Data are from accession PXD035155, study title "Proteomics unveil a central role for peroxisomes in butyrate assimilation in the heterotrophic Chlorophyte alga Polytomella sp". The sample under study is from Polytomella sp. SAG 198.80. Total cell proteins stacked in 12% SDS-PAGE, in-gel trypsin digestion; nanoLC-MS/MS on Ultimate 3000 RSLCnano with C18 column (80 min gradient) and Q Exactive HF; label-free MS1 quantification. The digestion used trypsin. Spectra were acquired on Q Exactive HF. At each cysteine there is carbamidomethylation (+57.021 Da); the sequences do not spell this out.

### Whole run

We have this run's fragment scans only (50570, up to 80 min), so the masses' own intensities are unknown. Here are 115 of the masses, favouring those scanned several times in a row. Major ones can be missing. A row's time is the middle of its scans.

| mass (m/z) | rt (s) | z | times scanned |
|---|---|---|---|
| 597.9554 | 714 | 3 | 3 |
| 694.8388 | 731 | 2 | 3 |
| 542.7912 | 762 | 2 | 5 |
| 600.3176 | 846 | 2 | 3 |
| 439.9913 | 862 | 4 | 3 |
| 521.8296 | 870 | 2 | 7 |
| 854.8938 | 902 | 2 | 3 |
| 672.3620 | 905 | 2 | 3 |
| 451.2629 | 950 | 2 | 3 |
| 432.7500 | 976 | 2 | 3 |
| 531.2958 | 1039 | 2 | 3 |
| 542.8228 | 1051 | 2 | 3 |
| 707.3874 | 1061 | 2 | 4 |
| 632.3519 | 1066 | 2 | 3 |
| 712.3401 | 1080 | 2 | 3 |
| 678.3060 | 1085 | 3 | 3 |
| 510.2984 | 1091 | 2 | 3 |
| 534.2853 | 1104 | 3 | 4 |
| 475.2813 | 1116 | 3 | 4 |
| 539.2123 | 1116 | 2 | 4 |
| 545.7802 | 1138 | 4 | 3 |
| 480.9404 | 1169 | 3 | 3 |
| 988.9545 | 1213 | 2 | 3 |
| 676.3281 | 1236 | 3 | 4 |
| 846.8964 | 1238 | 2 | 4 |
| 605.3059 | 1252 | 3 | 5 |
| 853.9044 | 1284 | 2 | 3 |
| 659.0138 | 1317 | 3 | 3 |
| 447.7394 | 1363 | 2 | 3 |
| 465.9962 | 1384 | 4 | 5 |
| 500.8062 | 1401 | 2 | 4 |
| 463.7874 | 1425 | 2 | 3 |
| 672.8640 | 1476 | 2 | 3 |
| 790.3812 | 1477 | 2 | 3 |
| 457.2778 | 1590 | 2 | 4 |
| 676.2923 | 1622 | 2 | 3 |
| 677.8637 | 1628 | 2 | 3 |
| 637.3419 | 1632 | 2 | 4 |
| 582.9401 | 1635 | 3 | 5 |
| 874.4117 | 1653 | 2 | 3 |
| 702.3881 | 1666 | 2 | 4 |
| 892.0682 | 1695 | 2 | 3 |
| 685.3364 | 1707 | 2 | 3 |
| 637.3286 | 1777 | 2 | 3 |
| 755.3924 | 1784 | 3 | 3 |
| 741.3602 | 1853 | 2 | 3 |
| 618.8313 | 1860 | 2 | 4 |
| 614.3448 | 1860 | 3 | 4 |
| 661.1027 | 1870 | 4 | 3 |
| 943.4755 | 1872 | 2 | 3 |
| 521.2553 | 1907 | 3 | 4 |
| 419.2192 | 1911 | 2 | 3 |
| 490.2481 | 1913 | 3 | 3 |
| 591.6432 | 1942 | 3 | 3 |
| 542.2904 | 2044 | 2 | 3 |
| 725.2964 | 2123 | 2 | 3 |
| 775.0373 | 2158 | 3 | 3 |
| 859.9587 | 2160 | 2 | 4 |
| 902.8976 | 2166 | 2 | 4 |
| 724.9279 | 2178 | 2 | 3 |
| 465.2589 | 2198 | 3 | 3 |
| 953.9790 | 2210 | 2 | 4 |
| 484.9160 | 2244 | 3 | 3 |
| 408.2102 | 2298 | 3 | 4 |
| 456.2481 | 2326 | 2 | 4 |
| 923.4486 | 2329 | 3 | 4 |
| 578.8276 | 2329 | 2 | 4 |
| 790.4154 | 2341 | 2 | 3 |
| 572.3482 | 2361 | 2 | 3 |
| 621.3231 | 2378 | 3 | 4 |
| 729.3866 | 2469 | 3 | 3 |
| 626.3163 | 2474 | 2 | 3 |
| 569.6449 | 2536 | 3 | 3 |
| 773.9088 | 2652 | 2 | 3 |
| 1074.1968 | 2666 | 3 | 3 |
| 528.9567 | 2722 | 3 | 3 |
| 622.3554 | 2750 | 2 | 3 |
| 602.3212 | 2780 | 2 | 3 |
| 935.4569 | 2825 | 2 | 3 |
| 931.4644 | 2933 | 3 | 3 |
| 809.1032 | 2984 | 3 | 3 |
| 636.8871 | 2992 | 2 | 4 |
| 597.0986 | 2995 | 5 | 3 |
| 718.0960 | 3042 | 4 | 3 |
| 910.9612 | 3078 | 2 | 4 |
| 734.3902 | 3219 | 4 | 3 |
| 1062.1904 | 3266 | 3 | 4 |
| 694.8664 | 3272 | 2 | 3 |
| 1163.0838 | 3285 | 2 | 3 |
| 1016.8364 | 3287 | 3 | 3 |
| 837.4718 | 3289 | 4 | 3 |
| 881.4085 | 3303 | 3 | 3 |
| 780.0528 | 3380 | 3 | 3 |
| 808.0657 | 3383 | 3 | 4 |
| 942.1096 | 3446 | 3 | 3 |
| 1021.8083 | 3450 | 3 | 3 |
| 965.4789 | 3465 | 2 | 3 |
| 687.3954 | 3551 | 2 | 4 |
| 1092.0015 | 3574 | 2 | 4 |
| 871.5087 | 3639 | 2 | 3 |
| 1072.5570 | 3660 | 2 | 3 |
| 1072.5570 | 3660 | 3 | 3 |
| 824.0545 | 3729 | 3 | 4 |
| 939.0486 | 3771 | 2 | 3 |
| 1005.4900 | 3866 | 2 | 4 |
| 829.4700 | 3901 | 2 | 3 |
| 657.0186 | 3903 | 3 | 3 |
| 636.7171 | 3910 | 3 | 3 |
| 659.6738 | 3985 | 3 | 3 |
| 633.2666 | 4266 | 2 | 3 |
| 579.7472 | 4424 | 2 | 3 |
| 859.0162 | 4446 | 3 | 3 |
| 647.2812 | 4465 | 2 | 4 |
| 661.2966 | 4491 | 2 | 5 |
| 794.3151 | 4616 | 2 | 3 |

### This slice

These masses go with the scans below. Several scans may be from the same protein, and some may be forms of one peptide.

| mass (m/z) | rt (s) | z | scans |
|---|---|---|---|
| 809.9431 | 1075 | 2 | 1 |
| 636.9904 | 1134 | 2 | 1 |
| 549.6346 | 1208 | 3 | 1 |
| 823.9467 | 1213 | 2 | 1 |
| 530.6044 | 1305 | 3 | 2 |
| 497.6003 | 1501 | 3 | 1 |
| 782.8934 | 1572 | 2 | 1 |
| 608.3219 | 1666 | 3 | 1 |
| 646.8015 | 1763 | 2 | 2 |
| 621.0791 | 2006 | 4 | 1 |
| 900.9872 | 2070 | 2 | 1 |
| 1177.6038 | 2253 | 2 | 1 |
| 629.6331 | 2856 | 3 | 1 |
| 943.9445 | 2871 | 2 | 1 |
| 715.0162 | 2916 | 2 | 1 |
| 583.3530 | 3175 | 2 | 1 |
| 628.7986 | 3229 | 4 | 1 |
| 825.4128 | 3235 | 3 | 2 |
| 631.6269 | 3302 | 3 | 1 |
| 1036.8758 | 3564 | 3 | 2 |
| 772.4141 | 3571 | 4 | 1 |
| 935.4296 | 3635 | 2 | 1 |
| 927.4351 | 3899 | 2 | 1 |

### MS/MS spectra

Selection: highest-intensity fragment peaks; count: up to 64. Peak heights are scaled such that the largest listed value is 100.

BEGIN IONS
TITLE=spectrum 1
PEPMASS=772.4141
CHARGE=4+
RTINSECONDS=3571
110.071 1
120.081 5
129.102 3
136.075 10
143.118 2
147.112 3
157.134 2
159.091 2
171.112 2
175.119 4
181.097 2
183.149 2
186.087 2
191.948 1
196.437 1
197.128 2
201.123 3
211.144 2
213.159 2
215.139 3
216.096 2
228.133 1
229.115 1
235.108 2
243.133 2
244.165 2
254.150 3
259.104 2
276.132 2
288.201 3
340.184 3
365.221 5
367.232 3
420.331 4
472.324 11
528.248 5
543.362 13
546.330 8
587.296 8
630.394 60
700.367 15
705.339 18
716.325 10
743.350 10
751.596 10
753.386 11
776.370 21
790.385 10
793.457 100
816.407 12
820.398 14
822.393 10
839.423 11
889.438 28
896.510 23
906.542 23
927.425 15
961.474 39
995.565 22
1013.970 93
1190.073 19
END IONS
Candidate: IALSLDSPVVISVNAQSGNADELYSAALLR - 0.90
Peak labels: imm(Y) (136.075), a2+ (157.134), y1+ (175.119), internal SGN (259.104), y2+ (288.201), b4-H2O+ (367.232), y4+ (472.324), y5+ (543.362), y6+ (630.394), y7+ (793.457), b9+ (896.510), y8+ (906.542)

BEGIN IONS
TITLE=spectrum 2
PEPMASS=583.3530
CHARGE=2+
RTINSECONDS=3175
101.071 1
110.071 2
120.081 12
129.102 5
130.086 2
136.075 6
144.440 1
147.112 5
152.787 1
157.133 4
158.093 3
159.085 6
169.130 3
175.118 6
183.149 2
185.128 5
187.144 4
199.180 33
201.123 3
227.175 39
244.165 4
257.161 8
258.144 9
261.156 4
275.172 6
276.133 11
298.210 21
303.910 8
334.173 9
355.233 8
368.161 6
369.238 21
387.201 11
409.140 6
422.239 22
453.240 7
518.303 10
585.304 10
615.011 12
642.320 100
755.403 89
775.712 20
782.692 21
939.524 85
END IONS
Candidate: LLALLGYFQK - 0.99
Peak labels: imm(Q) (101.071), imm(F) (120.081), y1-H2O+ (129.102), y1-NH3+ (130.086), imm(Y) (136.075), y1+ (147.112), internal LA-CO (157.133), internal LA (185.128), a2+ (199.180), b2+ (227.175), y2-H2O+ (257.161), y2-NH3+ (258.144), y2+ (275.172), internal FQ (276.133), b3+ (298.210), internal LGY (334.173), internal ALLG (355.233), internal GYF (368.161), y3+ (422.239), y9-NH3++ (518.303), y4+ (585.304), y5+ (642.320), y6+ (755.403), y8+ (939.524)

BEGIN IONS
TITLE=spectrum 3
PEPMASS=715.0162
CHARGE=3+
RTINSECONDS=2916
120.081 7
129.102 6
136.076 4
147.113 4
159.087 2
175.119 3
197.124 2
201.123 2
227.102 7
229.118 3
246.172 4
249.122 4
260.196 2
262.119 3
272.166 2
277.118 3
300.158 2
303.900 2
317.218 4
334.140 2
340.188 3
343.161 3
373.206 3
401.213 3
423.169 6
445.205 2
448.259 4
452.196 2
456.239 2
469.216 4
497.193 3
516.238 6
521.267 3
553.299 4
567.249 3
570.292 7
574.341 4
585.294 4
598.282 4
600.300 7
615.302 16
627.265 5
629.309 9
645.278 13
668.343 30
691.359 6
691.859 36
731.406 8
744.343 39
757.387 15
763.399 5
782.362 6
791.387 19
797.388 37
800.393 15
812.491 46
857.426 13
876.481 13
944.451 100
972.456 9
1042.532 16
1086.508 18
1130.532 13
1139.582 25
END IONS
Candidate: SGKQDEVLDNIFEGYMAVK - 0.99
Peak labels: imm(F) (120.081), y1-H2O+ (129.102), imm(Y) (136.076), y1+ (147.113), internal EV-CO (201.123), internal EV (229.118), internal FE-CO (249.122), internal FE (277.118), y3+ (317.218), internal FEG (334.140), internal LDN (343.161), b4+ (401.213), internal GYMA (423.169), y4+ (448.259), b5+ (516.238), b11++ (600.300), b6-H2O+ (627.265), b6+ (645.278), y6+ (668.343), b7+ (744.343), y7+ (797.388), b8+ (857.426), y8+ (944.451), b9+ (972.456), b10+ (1086.508)

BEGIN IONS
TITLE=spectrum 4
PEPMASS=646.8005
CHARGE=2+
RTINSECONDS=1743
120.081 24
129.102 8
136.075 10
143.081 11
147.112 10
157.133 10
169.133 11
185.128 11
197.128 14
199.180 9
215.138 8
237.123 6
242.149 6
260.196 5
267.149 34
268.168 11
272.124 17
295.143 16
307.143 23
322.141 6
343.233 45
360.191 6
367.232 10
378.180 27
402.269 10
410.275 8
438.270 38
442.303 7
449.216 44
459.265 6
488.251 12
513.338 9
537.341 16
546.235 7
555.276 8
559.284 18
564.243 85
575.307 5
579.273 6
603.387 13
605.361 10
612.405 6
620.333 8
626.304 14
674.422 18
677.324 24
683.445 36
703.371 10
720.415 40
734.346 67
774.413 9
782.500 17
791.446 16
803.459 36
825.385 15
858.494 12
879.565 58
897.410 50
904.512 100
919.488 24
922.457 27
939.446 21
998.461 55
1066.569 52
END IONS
Candidate: FFTYGIN(+0.98)AACK - 0.99
Peak labels: imm(F) (120.081), y1-H2O+ (129.102), imm(Y) (136.075), y1+ (147.112), a2+ (267.149), b2+ (295.143), y2+ (307.143), internal TYG (322.141), y3+ (378.180), y4+ (449.216), y5+ (564.243), y6+ (677.324), y7+ (734.346), y8+ (897.410), y9+ (998.461)

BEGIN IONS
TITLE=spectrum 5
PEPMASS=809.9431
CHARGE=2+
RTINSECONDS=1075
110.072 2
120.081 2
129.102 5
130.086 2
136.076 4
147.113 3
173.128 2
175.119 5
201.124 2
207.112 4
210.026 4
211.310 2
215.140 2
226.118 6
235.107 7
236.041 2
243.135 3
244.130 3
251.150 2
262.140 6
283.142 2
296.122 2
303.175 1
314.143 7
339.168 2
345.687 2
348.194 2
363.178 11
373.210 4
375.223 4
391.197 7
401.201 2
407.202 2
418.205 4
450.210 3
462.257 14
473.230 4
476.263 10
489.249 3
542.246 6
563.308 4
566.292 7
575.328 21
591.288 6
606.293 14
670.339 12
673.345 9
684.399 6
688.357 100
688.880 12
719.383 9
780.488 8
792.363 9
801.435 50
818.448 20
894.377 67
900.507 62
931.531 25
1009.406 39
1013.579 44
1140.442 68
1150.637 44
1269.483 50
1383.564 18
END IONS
Candidate: KDPQHIVLPESLDK - 0.99
Peak labels: imm(H) (110.072), y1-H2O+ (129.102), y1-NH3+ (130.086), y1+ (147.113), internal SL-CO (173.128), internal SL (201.124), b2-H2O+ (226.118), b2+ (244.130), internal HI (251.150), y2+ (262.140), internal PQH (363.178), y3+ (375.223), y4+ (462.257), internal PQHI (476.263), internal PESLD (542.246), internal PQHIV (575.328), y5+ (591.288), b5+ (606.293), y6-H2O+ (670.339), y6+ (688.357), b6+ (719.383), y7+ (801.435), b7+ (818.448), y8+ (900.507), b8+ (931.531), y9+ (1013.579), y10+ (1150.637)
Looks chimeric with: YAIEMDGTETDSER/2 at m/z 808.84, with y1+ (175.119), b2+ (235.107), b3+ (348.194), y3+ (391.197), y8+ (894.377), y9+ (1009.406), y10+ (1140.442), y11+ (1269.483)

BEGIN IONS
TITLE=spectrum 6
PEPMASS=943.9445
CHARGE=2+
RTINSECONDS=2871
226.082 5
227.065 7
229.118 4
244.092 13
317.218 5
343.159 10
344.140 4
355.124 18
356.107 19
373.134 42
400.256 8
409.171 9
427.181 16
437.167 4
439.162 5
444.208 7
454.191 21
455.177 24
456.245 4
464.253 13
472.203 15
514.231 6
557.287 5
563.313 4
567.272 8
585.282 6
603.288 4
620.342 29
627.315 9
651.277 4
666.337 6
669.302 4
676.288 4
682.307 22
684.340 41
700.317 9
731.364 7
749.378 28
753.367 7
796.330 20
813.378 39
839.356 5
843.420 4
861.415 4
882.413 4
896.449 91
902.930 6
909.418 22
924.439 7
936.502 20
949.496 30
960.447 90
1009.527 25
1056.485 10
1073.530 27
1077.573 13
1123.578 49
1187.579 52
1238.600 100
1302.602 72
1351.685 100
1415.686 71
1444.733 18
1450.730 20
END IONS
Candidate: QDEVLDNIFEGYM(+15.99)AVK - 0.99
Peak labels: b2-H2O+ (226.082), b2-NH3+ (227.065), internal EV (229.118), b2+ (244.092), y3+ (317.218), internal LDN (343.159), b3-H2O+ (355.124), b3-NH3+ (356.107), b3+ (373.134), y4-CH4SO+ (400.256), internal GYM(+15.99)A (439.162), a4+ (444.208), b4-H2O+ (454.191), b4-NH3+ (455.177), internal LDNI (456.245), y4+ (464.253), b4+ (472.203), b5-H2O+ (567.272), b5+ (585.282), y6-CH4SO+ (620.342), y5+ (627.315), b6-H2O+ (682.307), y6+ (684.340), b6+ (700.317), y7-CH4SO+ (749.378), y7+ (813.378), y8-CH4SO+ (896.449), y8+ (960.447), y9-CH4SO+ (1009.527), y9+ (1073.530), y10-CH4SO+ (1123.578), y10+ (1187.579), y11-CH4SO+ (1238.600), y11+ (1302.602), y12-CH4SO+ (1351.685), y12+ (1415.686)

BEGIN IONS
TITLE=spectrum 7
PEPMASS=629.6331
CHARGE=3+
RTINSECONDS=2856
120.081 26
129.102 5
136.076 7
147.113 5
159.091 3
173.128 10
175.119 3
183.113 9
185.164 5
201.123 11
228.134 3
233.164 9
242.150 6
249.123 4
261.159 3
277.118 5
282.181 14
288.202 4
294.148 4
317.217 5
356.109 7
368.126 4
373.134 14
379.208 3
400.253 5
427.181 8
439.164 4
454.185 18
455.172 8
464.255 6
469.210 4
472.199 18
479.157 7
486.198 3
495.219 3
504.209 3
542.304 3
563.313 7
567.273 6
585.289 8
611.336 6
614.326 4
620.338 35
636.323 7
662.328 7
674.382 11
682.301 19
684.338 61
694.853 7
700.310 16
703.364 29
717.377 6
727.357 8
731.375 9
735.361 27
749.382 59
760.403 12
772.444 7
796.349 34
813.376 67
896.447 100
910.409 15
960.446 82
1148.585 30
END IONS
Same neutral mass as scan 6, at another charge and at about the same time. Recurring here: that scan's b4+, b5+, b6+, y3+, y4+, y6+, y7+ and y8+.
Candidate: QDEVLDNIFEGYM(+15.99)AVK - 0.99
Peak labels: imm(F) (120.081), y1-H2O+ (129.102), imm(Y) (136.076), y1+ (147.113), internal NI (228.134), internal IF-CO (233.164), internal FE-CO (249.123), internal IF (261.159), internal FE (277.118), y3+ (317.217), b3-NH3+ (356.109), internal GYM(+15.99) (368.126), b3+ (373.134), y4-CH4SO+ (400.253), internal GYM(+15.99)A (439.164), b4-H2O+ (454.185), b4-NH3+ (455.172), y4+ (464.255), b4+ (472.199), y5-CH4SO+ (563.313), b5-H2O+ (567.273), b5+ (585.289), y6-CH4SO+ (620.338), b6-H2O+ (682.301), y6+ (684.338), b6+ (700.310), y7-CH4SO+ (749.382), b7-H2O+ (796.349), y7+ (813.376), y8-CH4SO+ (896.447), b8-NH3+ (910.409), y8+ (960.446)

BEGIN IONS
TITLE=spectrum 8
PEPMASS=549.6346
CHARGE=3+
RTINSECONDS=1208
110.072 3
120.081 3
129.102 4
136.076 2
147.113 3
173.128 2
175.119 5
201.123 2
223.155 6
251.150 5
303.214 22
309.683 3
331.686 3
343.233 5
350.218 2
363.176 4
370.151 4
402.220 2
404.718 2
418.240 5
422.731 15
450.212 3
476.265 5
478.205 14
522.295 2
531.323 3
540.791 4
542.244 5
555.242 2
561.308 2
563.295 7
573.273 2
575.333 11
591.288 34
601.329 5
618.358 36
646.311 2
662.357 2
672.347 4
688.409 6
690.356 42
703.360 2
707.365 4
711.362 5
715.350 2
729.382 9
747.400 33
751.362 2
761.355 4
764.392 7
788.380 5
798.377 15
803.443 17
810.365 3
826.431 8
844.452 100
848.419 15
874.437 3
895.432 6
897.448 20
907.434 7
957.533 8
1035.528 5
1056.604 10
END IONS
Candidate: DPQHIVLPESLDKR - 0.99
Peak labels: imm(H) (110.072), internal SL-CO (173.128), y1+ (175.119), internal SL (201.123), internal HI-CO (223.155), internal HI (251.150), y2+ (303.214), y5++ (309.683), internal HIV (350.218), internal PQH (363.176), b7++ (402.220), y3+ (418.240), y7++ (422.731), a4+ (450.212), b4+ (478.205), y4+ (531.323), internal PESLD (542.244), a5+ (563.295), b5-H2O+ (573.273), internal PQHIV (575.333), b5+ (591.288), y5-NH3+ (601.329), y5+ (618.358), a6+ (662.357), b6-H2O+ (672.347), internal PQHIVL (688.409), b6+ (690.356), y6-H2O+ (729.382), y6+ (747.400), b7+ (803.443), y7+ (844.452), y8+ (957.533), y9+ (1056.604)

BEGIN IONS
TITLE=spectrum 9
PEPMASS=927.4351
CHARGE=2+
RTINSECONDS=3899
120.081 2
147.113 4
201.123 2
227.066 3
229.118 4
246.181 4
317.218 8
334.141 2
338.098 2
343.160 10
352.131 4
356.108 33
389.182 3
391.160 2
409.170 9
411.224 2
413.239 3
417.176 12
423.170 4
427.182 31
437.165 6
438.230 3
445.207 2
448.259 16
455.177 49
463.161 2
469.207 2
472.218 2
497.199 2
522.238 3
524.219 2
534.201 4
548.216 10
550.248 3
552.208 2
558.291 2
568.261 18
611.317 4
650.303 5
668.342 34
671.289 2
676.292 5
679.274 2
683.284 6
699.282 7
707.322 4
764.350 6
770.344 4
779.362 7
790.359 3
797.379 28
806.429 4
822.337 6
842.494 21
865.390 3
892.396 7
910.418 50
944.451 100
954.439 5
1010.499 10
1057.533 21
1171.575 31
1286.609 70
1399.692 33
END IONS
Against scan 3, the neutral mass is about 289.17 Da lighter. Shared peaks include that scan's y1+, y3+, y4+, y6+, y7+ and y8+. Moved by the same mass: scan 3's b5+ to 227.066 (b2+ here), b6+ to 356.108 (b3+ here), b7+ to 455.177 (b4+ here), b8+ to 568.261 (b5+ here), b9+ to 683.284 (b6+ here).
Candidate: (-17.03)-QDEVLDNIFEGYMAVK - 0.99
Peak labels: imm(F) (120.081), y1+ (147.113), internal EV-CO (201.123), b2+ (227.066), internal EV (229.118), y2+ (246.181), y3+ (317.218), internal FEG (334.141), b3-H2O+ (338.098), internal LDN (343.160), internal GYM (352.131), b3+ (356.108), internal GYMA (423.170), a4+ (427.182), b4-H2O+ (437.165), y4+ (448.259), b4+ (455.177), internal FEGY (497.199), b5-H2O+ (550.248), b5+ (568.261), y5+ (611.317), y6+ (668.342), b6+ (683.284), y7+ (797.379), b8-H2O+ (892.396), b8+ (910.418), y8+ (944.451), y9+ (1057.533), y10+ (1171.575), y11+ (1286.609), y12+ (1399.692)

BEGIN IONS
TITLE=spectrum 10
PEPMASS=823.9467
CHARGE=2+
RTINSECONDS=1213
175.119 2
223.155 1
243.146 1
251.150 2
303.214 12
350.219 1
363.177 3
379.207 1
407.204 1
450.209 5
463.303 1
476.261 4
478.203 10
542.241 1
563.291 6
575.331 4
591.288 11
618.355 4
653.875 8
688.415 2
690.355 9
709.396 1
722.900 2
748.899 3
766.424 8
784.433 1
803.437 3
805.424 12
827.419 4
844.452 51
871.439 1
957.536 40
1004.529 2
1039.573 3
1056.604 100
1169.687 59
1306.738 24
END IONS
Same neutral mass as scan 8, at another charge and at about the same time. The peaks in common include scan 8's b6+, b7+, y1+, y2+, y5+, y7+, y8+ and y9+.
Candidate: DPQHIVLPESLDKR - 0.99
Peak labels: y1+ (175.119), internal HI-CO (223.155), internal HI (251.150), y2+ (303.214), internal HIV (350.219), internal PQH (363.177), internal QHI (379.207), a4+ (450.209), internal HIVL (463.303), internal PQHI (476.261), b4+ (478.203), internal PESLD (542.241), a5+ (563.291), internal PQHIV (575.331), b5+ (591.288), y5+ (618.355), y11++ (653.875), internal PQHIVL (688.415), b6+ (690.355), y12-NH3++ (709.396), y13++ (766.424), b7+ (803.437), y7-NH3+ (827.419), y7+ (844.452), y8+ (957.536), y9-NH3+ (1039.573), y9+ (1056.604), y10+ (1169.687), y11+ (1306.738)

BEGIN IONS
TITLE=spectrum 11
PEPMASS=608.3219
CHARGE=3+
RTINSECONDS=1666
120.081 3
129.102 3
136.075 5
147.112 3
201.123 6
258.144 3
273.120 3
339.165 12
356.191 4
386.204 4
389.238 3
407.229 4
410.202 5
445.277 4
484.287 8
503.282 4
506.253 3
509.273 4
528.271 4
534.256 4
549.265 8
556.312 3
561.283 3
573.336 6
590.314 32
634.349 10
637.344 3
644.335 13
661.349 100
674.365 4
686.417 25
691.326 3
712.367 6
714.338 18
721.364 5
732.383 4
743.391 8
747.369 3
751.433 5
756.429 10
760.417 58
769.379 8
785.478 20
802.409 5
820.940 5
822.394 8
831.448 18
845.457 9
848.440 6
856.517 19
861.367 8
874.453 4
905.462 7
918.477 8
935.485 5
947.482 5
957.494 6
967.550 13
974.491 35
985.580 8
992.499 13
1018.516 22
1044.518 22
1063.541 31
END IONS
Candidate: KSFEGLVSGSAVASNLEK - 0.99
Peak labels: imm(F) (120.081), y1-H2O+ (129.102), y1+ (147.112), y2-H2O+ (258.144), internal ASN (273.120), internal ASNL (386.204), y3+ (389.238), y8-H2O++ (407.229), y4+ (503.282), b5+ (549.265), y5+ (590.314), b6-H2O+ (644.335), y6+ (661.349), y7-NH3+ (743.391), y7+ (760.417), y8+ (831.448), b8+ (848.440), b9+ (905.462), y9+ (918.477), y10-H2O+ (957.494), b10-H2O+ (974.491), b10+ (992.499), y11-H2O+ (1044.518), b11+ (1063.541)

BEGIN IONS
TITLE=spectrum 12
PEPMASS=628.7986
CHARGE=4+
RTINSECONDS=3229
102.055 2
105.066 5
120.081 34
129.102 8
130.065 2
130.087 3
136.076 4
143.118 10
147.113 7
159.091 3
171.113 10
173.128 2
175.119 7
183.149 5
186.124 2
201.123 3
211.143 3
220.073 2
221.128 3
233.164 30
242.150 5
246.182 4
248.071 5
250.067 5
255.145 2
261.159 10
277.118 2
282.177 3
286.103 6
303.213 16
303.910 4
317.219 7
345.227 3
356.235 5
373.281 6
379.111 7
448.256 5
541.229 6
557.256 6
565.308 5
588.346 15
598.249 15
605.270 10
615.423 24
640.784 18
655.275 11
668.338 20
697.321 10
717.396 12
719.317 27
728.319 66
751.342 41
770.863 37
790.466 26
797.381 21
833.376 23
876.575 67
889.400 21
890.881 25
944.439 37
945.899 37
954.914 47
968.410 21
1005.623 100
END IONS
Against scan 3, the neutral mass is about 369.14 Da heavier. Shared peaks include scan 3's y1+, y3+, y4+, y6+, y7+ and y8+.
Candidate: FLASGKQDEVLDNIFEGYMAVK with a calcium ion in place of two protons (+37.947 Da) (unlocalised) - 0.90
Peak labels: imm(E) (102.055), imm(F) (120.081), y1-H2O+ (129.102), y1-NH3+ (130.087), imm(Y) (136.076), internal AV-CO (143.118), y1+ (147.113), internal AV (171.113), internal GK (186.124), a2+ (233.164), y2+ (246.182), b2+ (261.159), internal FE (277.118), y3+ (317.219), y4+ (448.256), y6+ (668.338), y12++ (719.317), b13++ (728.319), y20+++ (751.342), y7+ (797.381), y14++ (833.376), y15++ (890.881), y8+ (944.439), y16-H2O++ (945.899), y16++ (954.914)

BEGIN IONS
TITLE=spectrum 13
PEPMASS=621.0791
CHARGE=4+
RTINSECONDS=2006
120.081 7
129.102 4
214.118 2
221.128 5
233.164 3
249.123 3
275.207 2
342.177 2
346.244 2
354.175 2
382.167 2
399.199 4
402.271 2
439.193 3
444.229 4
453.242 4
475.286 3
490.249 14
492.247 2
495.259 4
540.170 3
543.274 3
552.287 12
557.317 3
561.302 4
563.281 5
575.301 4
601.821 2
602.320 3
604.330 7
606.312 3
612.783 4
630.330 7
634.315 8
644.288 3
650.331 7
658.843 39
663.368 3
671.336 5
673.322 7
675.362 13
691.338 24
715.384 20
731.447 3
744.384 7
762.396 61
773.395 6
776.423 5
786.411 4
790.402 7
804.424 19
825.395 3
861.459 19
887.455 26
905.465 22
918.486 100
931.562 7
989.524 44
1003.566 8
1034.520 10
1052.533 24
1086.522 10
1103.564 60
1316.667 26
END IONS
Candidate: SKFEAAGITFIGGVNAGVSAEEAKK - 0.98
Peak labels: imm(F) (120.081), y1-H2O+ (129.102), internal VN (214.118), internal TF-CO (221.128), internal TF (249.123), y2+ (275.207), internal GVNA (342.177), y3+ (346.244), b9-H2O++ (444.229), b9++ (453.242), y4+ (475.286), b4+ (492.247), y10++ (495.259), y11-H2O++ (543.274), y11++ (552.287), b5+ (563.281), y12++ (601.821), y5+ (604.330), y13++ (630.330), b6+ (634.315), y14-NH3++ (650.331), y14++ (658.843), b7-H2O+ (673.322), y6+ (675.362), b7+ (691.338), y15++ (715.384), y7-H2O+ (744.384), y7+ (762.396), b16-H2O++ (773.395), a8+ (776.423), b8-H2O+ (786.411), b8+ (804.424), y8+ (861.459), b9-H2O+ (887.455), b9+ (905.465), y9+ (918.486), y10+ (989.524), b10-H2O+ (1034.520), b10+ (1052.533), y11+ (1103.564), y14+ (1316.667)

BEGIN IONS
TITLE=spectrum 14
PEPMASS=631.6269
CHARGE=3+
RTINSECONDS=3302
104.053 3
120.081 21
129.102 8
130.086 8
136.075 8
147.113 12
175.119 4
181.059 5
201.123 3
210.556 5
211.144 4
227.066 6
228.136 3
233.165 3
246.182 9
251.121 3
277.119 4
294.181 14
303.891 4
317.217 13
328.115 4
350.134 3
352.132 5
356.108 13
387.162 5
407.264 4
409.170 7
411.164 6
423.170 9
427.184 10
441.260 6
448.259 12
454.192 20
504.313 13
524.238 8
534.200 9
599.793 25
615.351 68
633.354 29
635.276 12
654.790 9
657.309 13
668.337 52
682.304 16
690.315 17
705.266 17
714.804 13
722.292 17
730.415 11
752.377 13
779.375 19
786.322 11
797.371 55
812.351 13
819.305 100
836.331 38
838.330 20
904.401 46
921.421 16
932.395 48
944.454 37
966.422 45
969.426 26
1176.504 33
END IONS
Compared with scan 9, this peptide measures about 39.00 Da heavier. Shared peaks include scan 9's y1+, y2+, y3+, y4+, y6+, y7+ and y8+. Moved by the same mass: scan 9's b6+ to 722.292.
Candidate: QDEVLDNIFEGYMAVK with a sodium ion in place of a proton (+21.982 Da) (unlocalised) - 0.90
Peak labels: imm(M) (104.053), imm(F) (120.081), y1-H2O+ (129.102), y1-NH3+ (130.086), imm(Y) (136.075), y1+ (147.113), b2-NH3+ (227.066), y2+ (246.182), internal FE (277.119), y3+ (317.217), internal EGY (350.134), internal GYM (352.132), b3-NH3+ (356.108), internal GYMA (423.170), y4+ (448.259), b4-H2O+ (454.192), y11++ (654.790), y6+ (668.337), b6-NH3+ (705.266), b6+ (722.292), y7-H2O+ (779.375), y7+ (797.371), b7-NH3+ (819.305), b7+ (836.331), b8-NH3+ (932.395), y8+ (944.454)

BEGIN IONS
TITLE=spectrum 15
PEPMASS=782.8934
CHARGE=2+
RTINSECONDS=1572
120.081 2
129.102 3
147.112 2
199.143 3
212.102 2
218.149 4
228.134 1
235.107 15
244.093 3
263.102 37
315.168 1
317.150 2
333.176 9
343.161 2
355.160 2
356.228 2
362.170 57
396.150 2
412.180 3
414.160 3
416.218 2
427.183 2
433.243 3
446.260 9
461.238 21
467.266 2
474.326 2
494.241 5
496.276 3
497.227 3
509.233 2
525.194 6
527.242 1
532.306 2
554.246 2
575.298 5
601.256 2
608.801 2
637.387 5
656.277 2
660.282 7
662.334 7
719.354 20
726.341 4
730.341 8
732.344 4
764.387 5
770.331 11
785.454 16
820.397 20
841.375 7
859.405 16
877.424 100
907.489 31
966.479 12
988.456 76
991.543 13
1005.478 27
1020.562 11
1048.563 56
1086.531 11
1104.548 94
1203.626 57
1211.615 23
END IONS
Candidate: DFVVVQGTGSEIDAK - 0.99
Peak labels: imm(F) (120.081), y1-H2O+ (129.102), y1+ (147.112), internal VV (199.143), y2+ (218.149), internal VQ (228.134), a2+ (235.107), b2+ (263.102), y3-H2O+ (315.168), y3+ (333.176), b3+ (362.170), a4+ (433.243), y4+ (446.260), b4+ (461.238), y10-H2O++ (494.241), y5+ (575.298), y6+ (662.334), y7+ (719.354), y8+ (820.397), y9-H2O+ (859.405), y9+ (877.424), y10-NH3+ (988.456), y10+ (1005.478), y11-H2O+ (1086.531), y11+ (1104.548), y12+ (1203.626)
Looks chimeric with: ATGEGVGPQEYTLIK/2 at m/z 781.91, with y4+ (474.326), y5+ (637.387), y8+ (991.543), y9+ (1048.563)

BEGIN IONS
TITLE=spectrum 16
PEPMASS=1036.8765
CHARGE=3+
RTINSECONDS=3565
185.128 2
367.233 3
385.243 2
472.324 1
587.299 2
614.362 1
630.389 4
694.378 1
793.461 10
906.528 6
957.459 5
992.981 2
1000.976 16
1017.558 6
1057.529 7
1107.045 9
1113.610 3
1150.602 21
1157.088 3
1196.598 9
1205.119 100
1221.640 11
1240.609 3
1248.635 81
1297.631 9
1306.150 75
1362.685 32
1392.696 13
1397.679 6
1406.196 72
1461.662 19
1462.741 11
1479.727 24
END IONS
Candidate: unidentified

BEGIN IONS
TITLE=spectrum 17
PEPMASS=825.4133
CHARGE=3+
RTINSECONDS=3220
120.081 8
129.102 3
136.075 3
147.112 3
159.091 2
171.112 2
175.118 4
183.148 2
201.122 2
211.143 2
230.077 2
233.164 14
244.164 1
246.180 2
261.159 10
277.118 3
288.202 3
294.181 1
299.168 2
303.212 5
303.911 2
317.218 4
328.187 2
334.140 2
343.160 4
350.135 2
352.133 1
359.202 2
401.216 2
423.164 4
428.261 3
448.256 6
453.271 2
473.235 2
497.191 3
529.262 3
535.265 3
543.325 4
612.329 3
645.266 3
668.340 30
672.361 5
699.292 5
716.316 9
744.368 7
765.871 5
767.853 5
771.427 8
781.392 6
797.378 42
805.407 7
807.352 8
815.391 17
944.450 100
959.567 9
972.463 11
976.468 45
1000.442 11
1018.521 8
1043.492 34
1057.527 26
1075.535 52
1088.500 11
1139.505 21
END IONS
Compared with scan 12, the neutral mass is about 37.95 Da lighter. The peaks in common include that scan's b2+, y1+, y2+, y3+, y4+, y6+, y7+ and y8+.
Candidate: FLASGKQDEVLDNIFEGYMAVK - 0.99
Peak labels: imm(F) (120.081), y1-H2O+ (129.102), imm(Y) (136.075), y1+ (147.112), internal AV (171.112), internal DN (230.077), a2+ (233.164), y2+ (246.180), b2+ (261.159), internal FE (277.118), y3+ (317.218), internal VLD (328.187), internal FEG (334.140), internal LDN (343.160), internal EGY (350.135), internal GYM (352.133), b4-H2O+ (401.216), internal GYMA (423.164), y4+ (448.256), b10-H2O++ (529.262), y6+ (668.340), y7+ (797.378), y8+ (944.450), b9+ (976.468), y9+ (1057.527), b10+ (1075.535)

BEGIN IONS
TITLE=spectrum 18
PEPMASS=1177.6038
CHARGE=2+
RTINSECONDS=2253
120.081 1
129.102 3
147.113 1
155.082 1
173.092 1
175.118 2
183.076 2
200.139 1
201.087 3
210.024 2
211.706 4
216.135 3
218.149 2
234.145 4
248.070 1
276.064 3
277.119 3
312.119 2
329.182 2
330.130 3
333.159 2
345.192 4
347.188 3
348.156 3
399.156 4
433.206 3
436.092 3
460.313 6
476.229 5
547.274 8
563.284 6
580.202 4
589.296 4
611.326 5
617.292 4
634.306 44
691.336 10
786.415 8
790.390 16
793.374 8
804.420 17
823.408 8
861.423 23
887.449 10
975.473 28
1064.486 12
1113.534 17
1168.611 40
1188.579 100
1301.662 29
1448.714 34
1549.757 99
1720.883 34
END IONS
Candidate: SKFEAAGITFIGGVNAGVSAEEAK isolated at M+1 - 0.99
Peak labels: imm(F) (120.081), y1-H2O+ (129.102), y1+ (147.113), internal EA-CO (173.092), internal EA-H2O (183.076), y2-H2O+ (200.139), internal EA (201.087), b2+ (216.135), y2+ (218.149), internal FE (277.119), internal AEE-H2O (312.119), y3-H2O+ (329.182), internal AEE (330.130), b3-H2O+ (345.192), y3+ (347.188), internal FEA (348.156), y4+ (476.229), y5+ (547.274), b5+ (563.284), b6-NH3+ (617.292), y6+ (634.306), b7+ (691.336), b8-H2O+ (786.415), y8+ (790.390), b8+ (804.420), y17-NH3++ (823.408), y9+ (861.423), b9-H2O+ (887.449), y10+ (975.473), y12-H2O+ (1113.534), prec-NH3++ (1168.611), y13+ (1188.579), y14+ (1301.662), y15+ (1448.714), y16+ (1549.757)

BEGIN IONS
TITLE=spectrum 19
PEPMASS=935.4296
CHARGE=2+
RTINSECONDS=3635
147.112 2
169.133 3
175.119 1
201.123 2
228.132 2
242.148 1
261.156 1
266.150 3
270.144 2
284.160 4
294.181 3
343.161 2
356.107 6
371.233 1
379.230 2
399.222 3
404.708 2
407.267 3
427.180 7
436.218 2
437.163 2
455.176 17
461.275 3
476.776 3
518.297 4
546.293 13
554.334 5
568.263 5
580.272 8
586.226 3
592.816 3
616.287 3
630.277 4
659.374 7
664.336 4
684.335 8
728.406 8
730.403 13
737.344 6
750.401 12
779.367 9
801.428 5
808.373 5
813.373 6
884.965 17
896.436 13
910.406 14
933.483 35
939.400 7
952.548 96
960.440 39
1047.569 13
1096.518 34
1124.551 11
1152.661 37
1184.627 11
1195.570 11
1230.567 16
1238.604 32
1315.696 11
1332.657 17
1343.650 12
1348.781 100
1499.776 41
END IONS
Compared with scan 9, this peptide measures about 15.99 Da heavier. The peaks in common include scan 9's b3+, b4+, b5+, b8+ and y1+. Moved by the same mass: scan 9's y6+ to 684.335, y7+ to 813.373, y8+ to 960.440.
Candidate: (-17.03)-QDEVLDNIFEGYM(+15.99)AVK - 0.90
Peak labels: y1+ (147.112), b3+ (356.107), a4+ (427.180), b4-H2O+ (437.163), b4+ (455.176), b5+ (568.263), y6+ (684.335), y7+ (813.373), b8+ (910.406), y8+ (960.440), y11-CH4SO+ (1238.604)

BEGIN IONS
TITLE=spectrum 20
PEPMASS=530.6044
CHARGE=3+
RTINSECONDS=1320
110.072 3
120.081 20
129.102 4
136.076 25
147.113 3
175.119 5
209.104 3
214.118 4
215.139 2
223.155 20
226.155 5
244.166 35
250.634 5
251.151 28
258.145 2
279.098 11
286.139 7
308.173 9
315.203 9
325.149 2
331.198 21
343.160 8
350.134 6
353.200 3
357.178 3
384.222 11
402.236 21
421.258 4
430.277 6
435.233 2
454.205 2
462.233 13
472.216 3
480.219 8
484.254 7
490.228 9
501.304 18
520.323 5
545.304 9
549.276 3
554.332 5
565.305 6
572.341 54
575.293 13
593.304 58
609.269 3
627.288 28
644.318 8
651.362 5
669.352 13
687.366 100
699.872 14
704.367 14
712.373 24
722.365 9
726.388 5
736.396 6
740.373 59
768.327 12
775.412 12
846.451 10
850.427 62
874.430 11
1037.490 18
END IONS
Candidate: HIPSTGFYDAVASPK - 0.99
Peak labels: imm(H) (110.072), imm(F) (120.081), y1-H2O+ (129.102), imm(Y) (136.076), y1+ (147.113), a2+ (223.155), y2-H2O+ (226.155), y2+ (244.166), b2+ (251.151), internal VAS (258.145), internal YD (279.098), internal PST (286.139), y3+ (331.198), internal PSTG (343.160), internal YDA (350.134), internal DAVA (357.178), y4-H2O+ (384.222), y4+ (402.236), b4+ (435.233), internal PSTGF (490.228), y5+ (501.304), y6-H2O+ (554.332), y6+ (572.341), b6-H2O+ (575.293), b6+ (593.304), y7-H2O+ (669.352), y7+ (687.366), a7+ (712.373), b7-H2O+ (722.365), b7+ (740.373), y8+ (850.427), y10-NH3+ (1037.490)

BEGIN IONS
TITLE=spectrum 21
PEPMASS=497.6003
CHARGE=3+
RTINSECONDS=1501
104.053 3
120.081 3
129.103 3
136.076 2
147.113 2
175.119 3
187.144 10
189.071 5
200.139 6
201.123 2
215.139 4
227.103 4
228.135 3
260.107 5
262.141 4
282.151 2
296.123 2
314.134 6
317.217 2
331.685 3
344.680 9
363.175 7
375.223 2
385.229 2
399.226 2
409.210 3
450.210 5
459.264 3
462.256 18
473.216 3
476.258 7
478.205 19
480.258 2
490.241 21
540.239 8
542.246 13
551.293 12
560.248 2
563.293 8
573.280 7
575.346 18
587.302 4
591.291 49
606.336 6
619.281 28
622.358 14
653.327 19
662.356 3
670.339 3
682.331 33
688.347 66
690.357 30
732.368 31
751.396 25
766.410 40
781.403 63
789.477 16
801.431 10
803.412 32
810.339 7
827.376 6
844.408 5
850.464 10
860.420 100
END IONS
Relative to scan 5, the neutral mass is about 128.09 Da lighter. The peaks in common include that scan's y1+, y2+, y3+, y4+, y6+ and y7+. Shifted by that mass: that scan's b5+ to 478.205 (b4+ here), b6+ to 591.291 (b5+ here), b7+ to 690.357 (b6+ here).
Candidate: DPQHIVLPESLDK - 0.99
Peak labels: y1-H2O+ (129.103), y1+ (147.113), y2+ (262.141), internal PES-H2O (296.123), internal PES (314.134), y6++ (344.680), internal PQH (363.175), y3+ (375.223), a4+ (450.210), y4+ (462.256), b4+ (478.205), internal PESLD (542.246), a5+ (563.293), b5-H2O+ (573.280), b5+ (591.291), y6-H2O+ (670.339), y6+ (688.347), b6+ (690.357), y7+ (801.431)

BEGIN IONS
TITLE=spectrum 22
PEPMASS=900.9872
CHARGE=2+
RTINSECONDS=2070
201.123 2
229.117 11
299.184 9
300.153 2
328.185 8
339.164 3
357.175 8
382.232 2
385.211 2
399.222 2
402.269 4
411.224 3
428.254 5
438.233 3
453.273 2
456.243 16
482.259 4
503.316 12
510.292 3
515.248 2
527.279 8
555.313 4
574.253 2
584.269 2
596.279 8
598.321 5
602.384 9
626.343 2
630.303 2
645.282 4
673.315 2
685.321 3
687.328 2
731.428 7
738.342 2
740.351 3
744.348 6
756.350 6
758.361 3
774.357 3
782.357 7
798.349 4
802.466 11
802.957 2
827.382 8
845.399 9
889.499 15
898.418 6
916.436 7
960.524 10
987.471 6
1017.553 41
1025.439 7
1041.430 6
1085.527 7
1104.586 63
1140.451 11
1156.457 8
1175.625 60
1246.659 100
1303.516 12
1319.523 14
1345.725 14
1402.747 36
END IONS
Candidate: VEVAGVAASGASAEVTAALK - 0.99
Peak labels: a2+ (201.123), b2+ (229.117), internal EVA (300.153), b3+ (328.185), internal EVAG (357.175), b4+ (399.222), y4+ (402.269), b5-H2O+ (438.233), b5+ (456.243), y5+ (503.316), b6+ (555.313), y6+ (602.384), b7+ (626.343), y7+ (731.428), y8+ (802.466), y9+ (889.499), y10+ (960.524), y11+ (1017.553), y12+ (1104.586), y13+ (1175.625), y14+ (1246.659), y15+ (1345.725), y16+ (1402.747)

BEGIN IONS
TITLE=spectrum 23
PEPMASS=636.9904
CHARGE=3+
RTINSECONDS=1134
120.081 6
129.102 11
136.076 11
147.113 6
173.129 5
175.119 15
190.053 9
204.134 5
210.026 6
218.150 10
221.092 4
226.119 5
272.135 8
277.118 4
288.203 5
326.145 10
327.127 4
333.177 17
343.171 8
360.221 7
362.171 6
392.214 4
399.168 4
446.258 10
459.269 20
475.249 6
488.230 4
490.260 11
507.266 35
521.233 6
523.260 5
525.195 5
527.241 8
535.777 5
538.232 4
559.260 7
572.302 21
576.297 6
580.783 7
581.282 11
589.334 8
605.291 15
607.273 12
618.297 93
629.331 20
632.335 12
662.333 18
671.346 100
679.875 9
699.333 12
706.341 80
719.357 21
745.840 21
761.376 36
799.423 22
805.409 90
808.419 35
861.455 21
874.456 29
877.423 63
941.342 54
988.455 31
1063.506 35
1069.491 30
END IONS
Against scan 15, the neutral mass is about 344.18 Da heavier. The peaks in common include scan 15's y1+, y2+, y3+, y4+, y6+, y7+ and y9+. Shifted by that mass: that scan's b2+ to 607.273 (b5+ here), b3+ to 706.341 (b6+ here), b4+ to 805.409 (b7+ here).
Candidate: SEKDFVVVQGTGSEIDAK - 0.99
Peak labels: imm(F) (120.081), y1-H2O+ (129.102), y1+ (147.113), y2+ (218.150), y3+ (333.177), internal DFV (362.171), y4+ (446.258), b5+ (607.273), y6+ (662.333), b6+ (706.341), y7+ (719.357), b7+ (805.409), y9+ (877.423), y10-NH3+ (988.455)

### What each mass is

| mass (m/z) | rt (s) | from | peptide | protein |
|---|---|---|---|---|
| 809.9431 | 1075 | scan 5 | KDPQHIVLPESLDK | Phosphate acetyltransferase (A0A7S0VCB8) |
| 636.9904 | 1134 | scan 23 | SEKDFVVVQGTGSEIDAK | Phosphate acetyltransferase (A0A7S0VCB8) |
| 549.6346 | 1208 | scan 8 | DPQHIVLPESLDKR | Phosphate acetyltransferase (A0A7S0VCB8) |
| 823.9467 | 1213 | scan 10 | DPQHIVLPESLDKR | Phosphate acetyltransferase (A0A7S0VCB8) |
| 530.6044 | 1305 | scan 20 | HIPSTGFYDAVASPK | Phosphate acetyltransferase (A0A7S0VCB8) |
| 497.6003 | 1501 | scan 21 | DPQHIVLPESLDK | Phosphate acetyltransferase (A0A7S0VCB8) |
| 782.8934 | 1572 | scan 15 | DFVVVQGTGSEIDAK | Phosphate acetyltransferase (A0A7S0VCB8) |
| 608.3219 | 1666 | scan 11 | KSFEGLVSGSAVASNLEK | Phosphate acetyltransferase (A0A7S0VCB8) |
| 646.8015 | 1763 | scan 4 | FFTYGIN(+0.98)AACK | Phosphate acetyltransferase (A0A7S0VCB8) |
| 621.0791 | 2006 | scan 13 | SKFEAAGITFIGGVNAGVSAEEAKK | Phosphate acetyltransferase (A0A7S0VCB8) |
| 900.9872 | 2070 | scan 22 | VEVAGVAASGASAEVTAALK | Phosphate acetyltransferase (A0A7S0VCB8) |
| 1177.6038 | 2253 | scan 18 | SKFEAAGITFIGGVNAGVSAEEAK isolated at M+1 | Phosphate acetyltransferase (A0A7S0VCB8) |
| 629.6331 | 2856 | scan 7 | QDEVLDNIFEGYM(+15.99)AVK | Phosphate acetyltransferase (A0A7S0VCB8) |
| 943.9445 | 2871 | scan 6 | QDEVLDNIFEGYM(+15.99)AVK | Phosphate acetyltransferase (A0A7S0VCB8) |
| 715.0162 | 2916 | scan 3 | SGKQDEVLDNIFEGYMAVK | Phosphate acetyltransferase (A0A7S0VCB8) |
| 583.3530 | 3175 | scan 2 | LLALLGYFQK | Phosphate acetyltransferase (A0A7S0VCB8) |
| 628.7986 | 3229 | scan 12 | FLASGKQDEVLDNIFEGYMAVK with a calcium ion in place of two protons (+37.947 Da) (unlocalised) | Phosphate acetyltransferase (A0A7S0VCB8) |
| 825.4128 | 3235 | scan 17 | FLASGKQDEVLDNIFEGYMAVK | Phosphate acetyltransferase (A0A7S0VCB8) |
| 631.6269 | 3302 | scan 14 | QDEVLDNIFEGYMAVK + a sodium ion in place of a proton (+21.982 Da) (site open) | Phosphate acetyltransferase (A0A7S0VCB8) |
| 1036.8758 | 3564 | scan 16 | unassigned | - |
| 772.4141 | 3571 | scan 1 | IALSLDSPVVISVNAQSGNADELYSAALLR | Phosphate acetyltransferase (A0A7S0VCB8) |
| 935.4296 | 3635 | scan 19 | (-17.03)-QDEVLDNIFEGYM(+15.99)AVK | Phosphate acetyltransferase (A0A7S0VCB8) |
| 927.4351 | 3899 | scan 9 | (-17.03)-QDEVLDNIFEGYMAVK | Phosphate acetyltransferase (A0A7S0VCB8) |

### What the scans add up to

- Scans 1, 2, 3, 4, 5, 6, 7, 8, 9, 10, 11, 12, 13, 14, 15, 17, 18, 19, 20, 21, 22 and 23: 16 peptides of Phosphate acetyltransferase (PPAR00522_LOCUS16379, A0A7S0VCB8, Polytomella parva). These scans cover residues 55-79, 102-171, 180-241 and 254-279 of its 583 residues.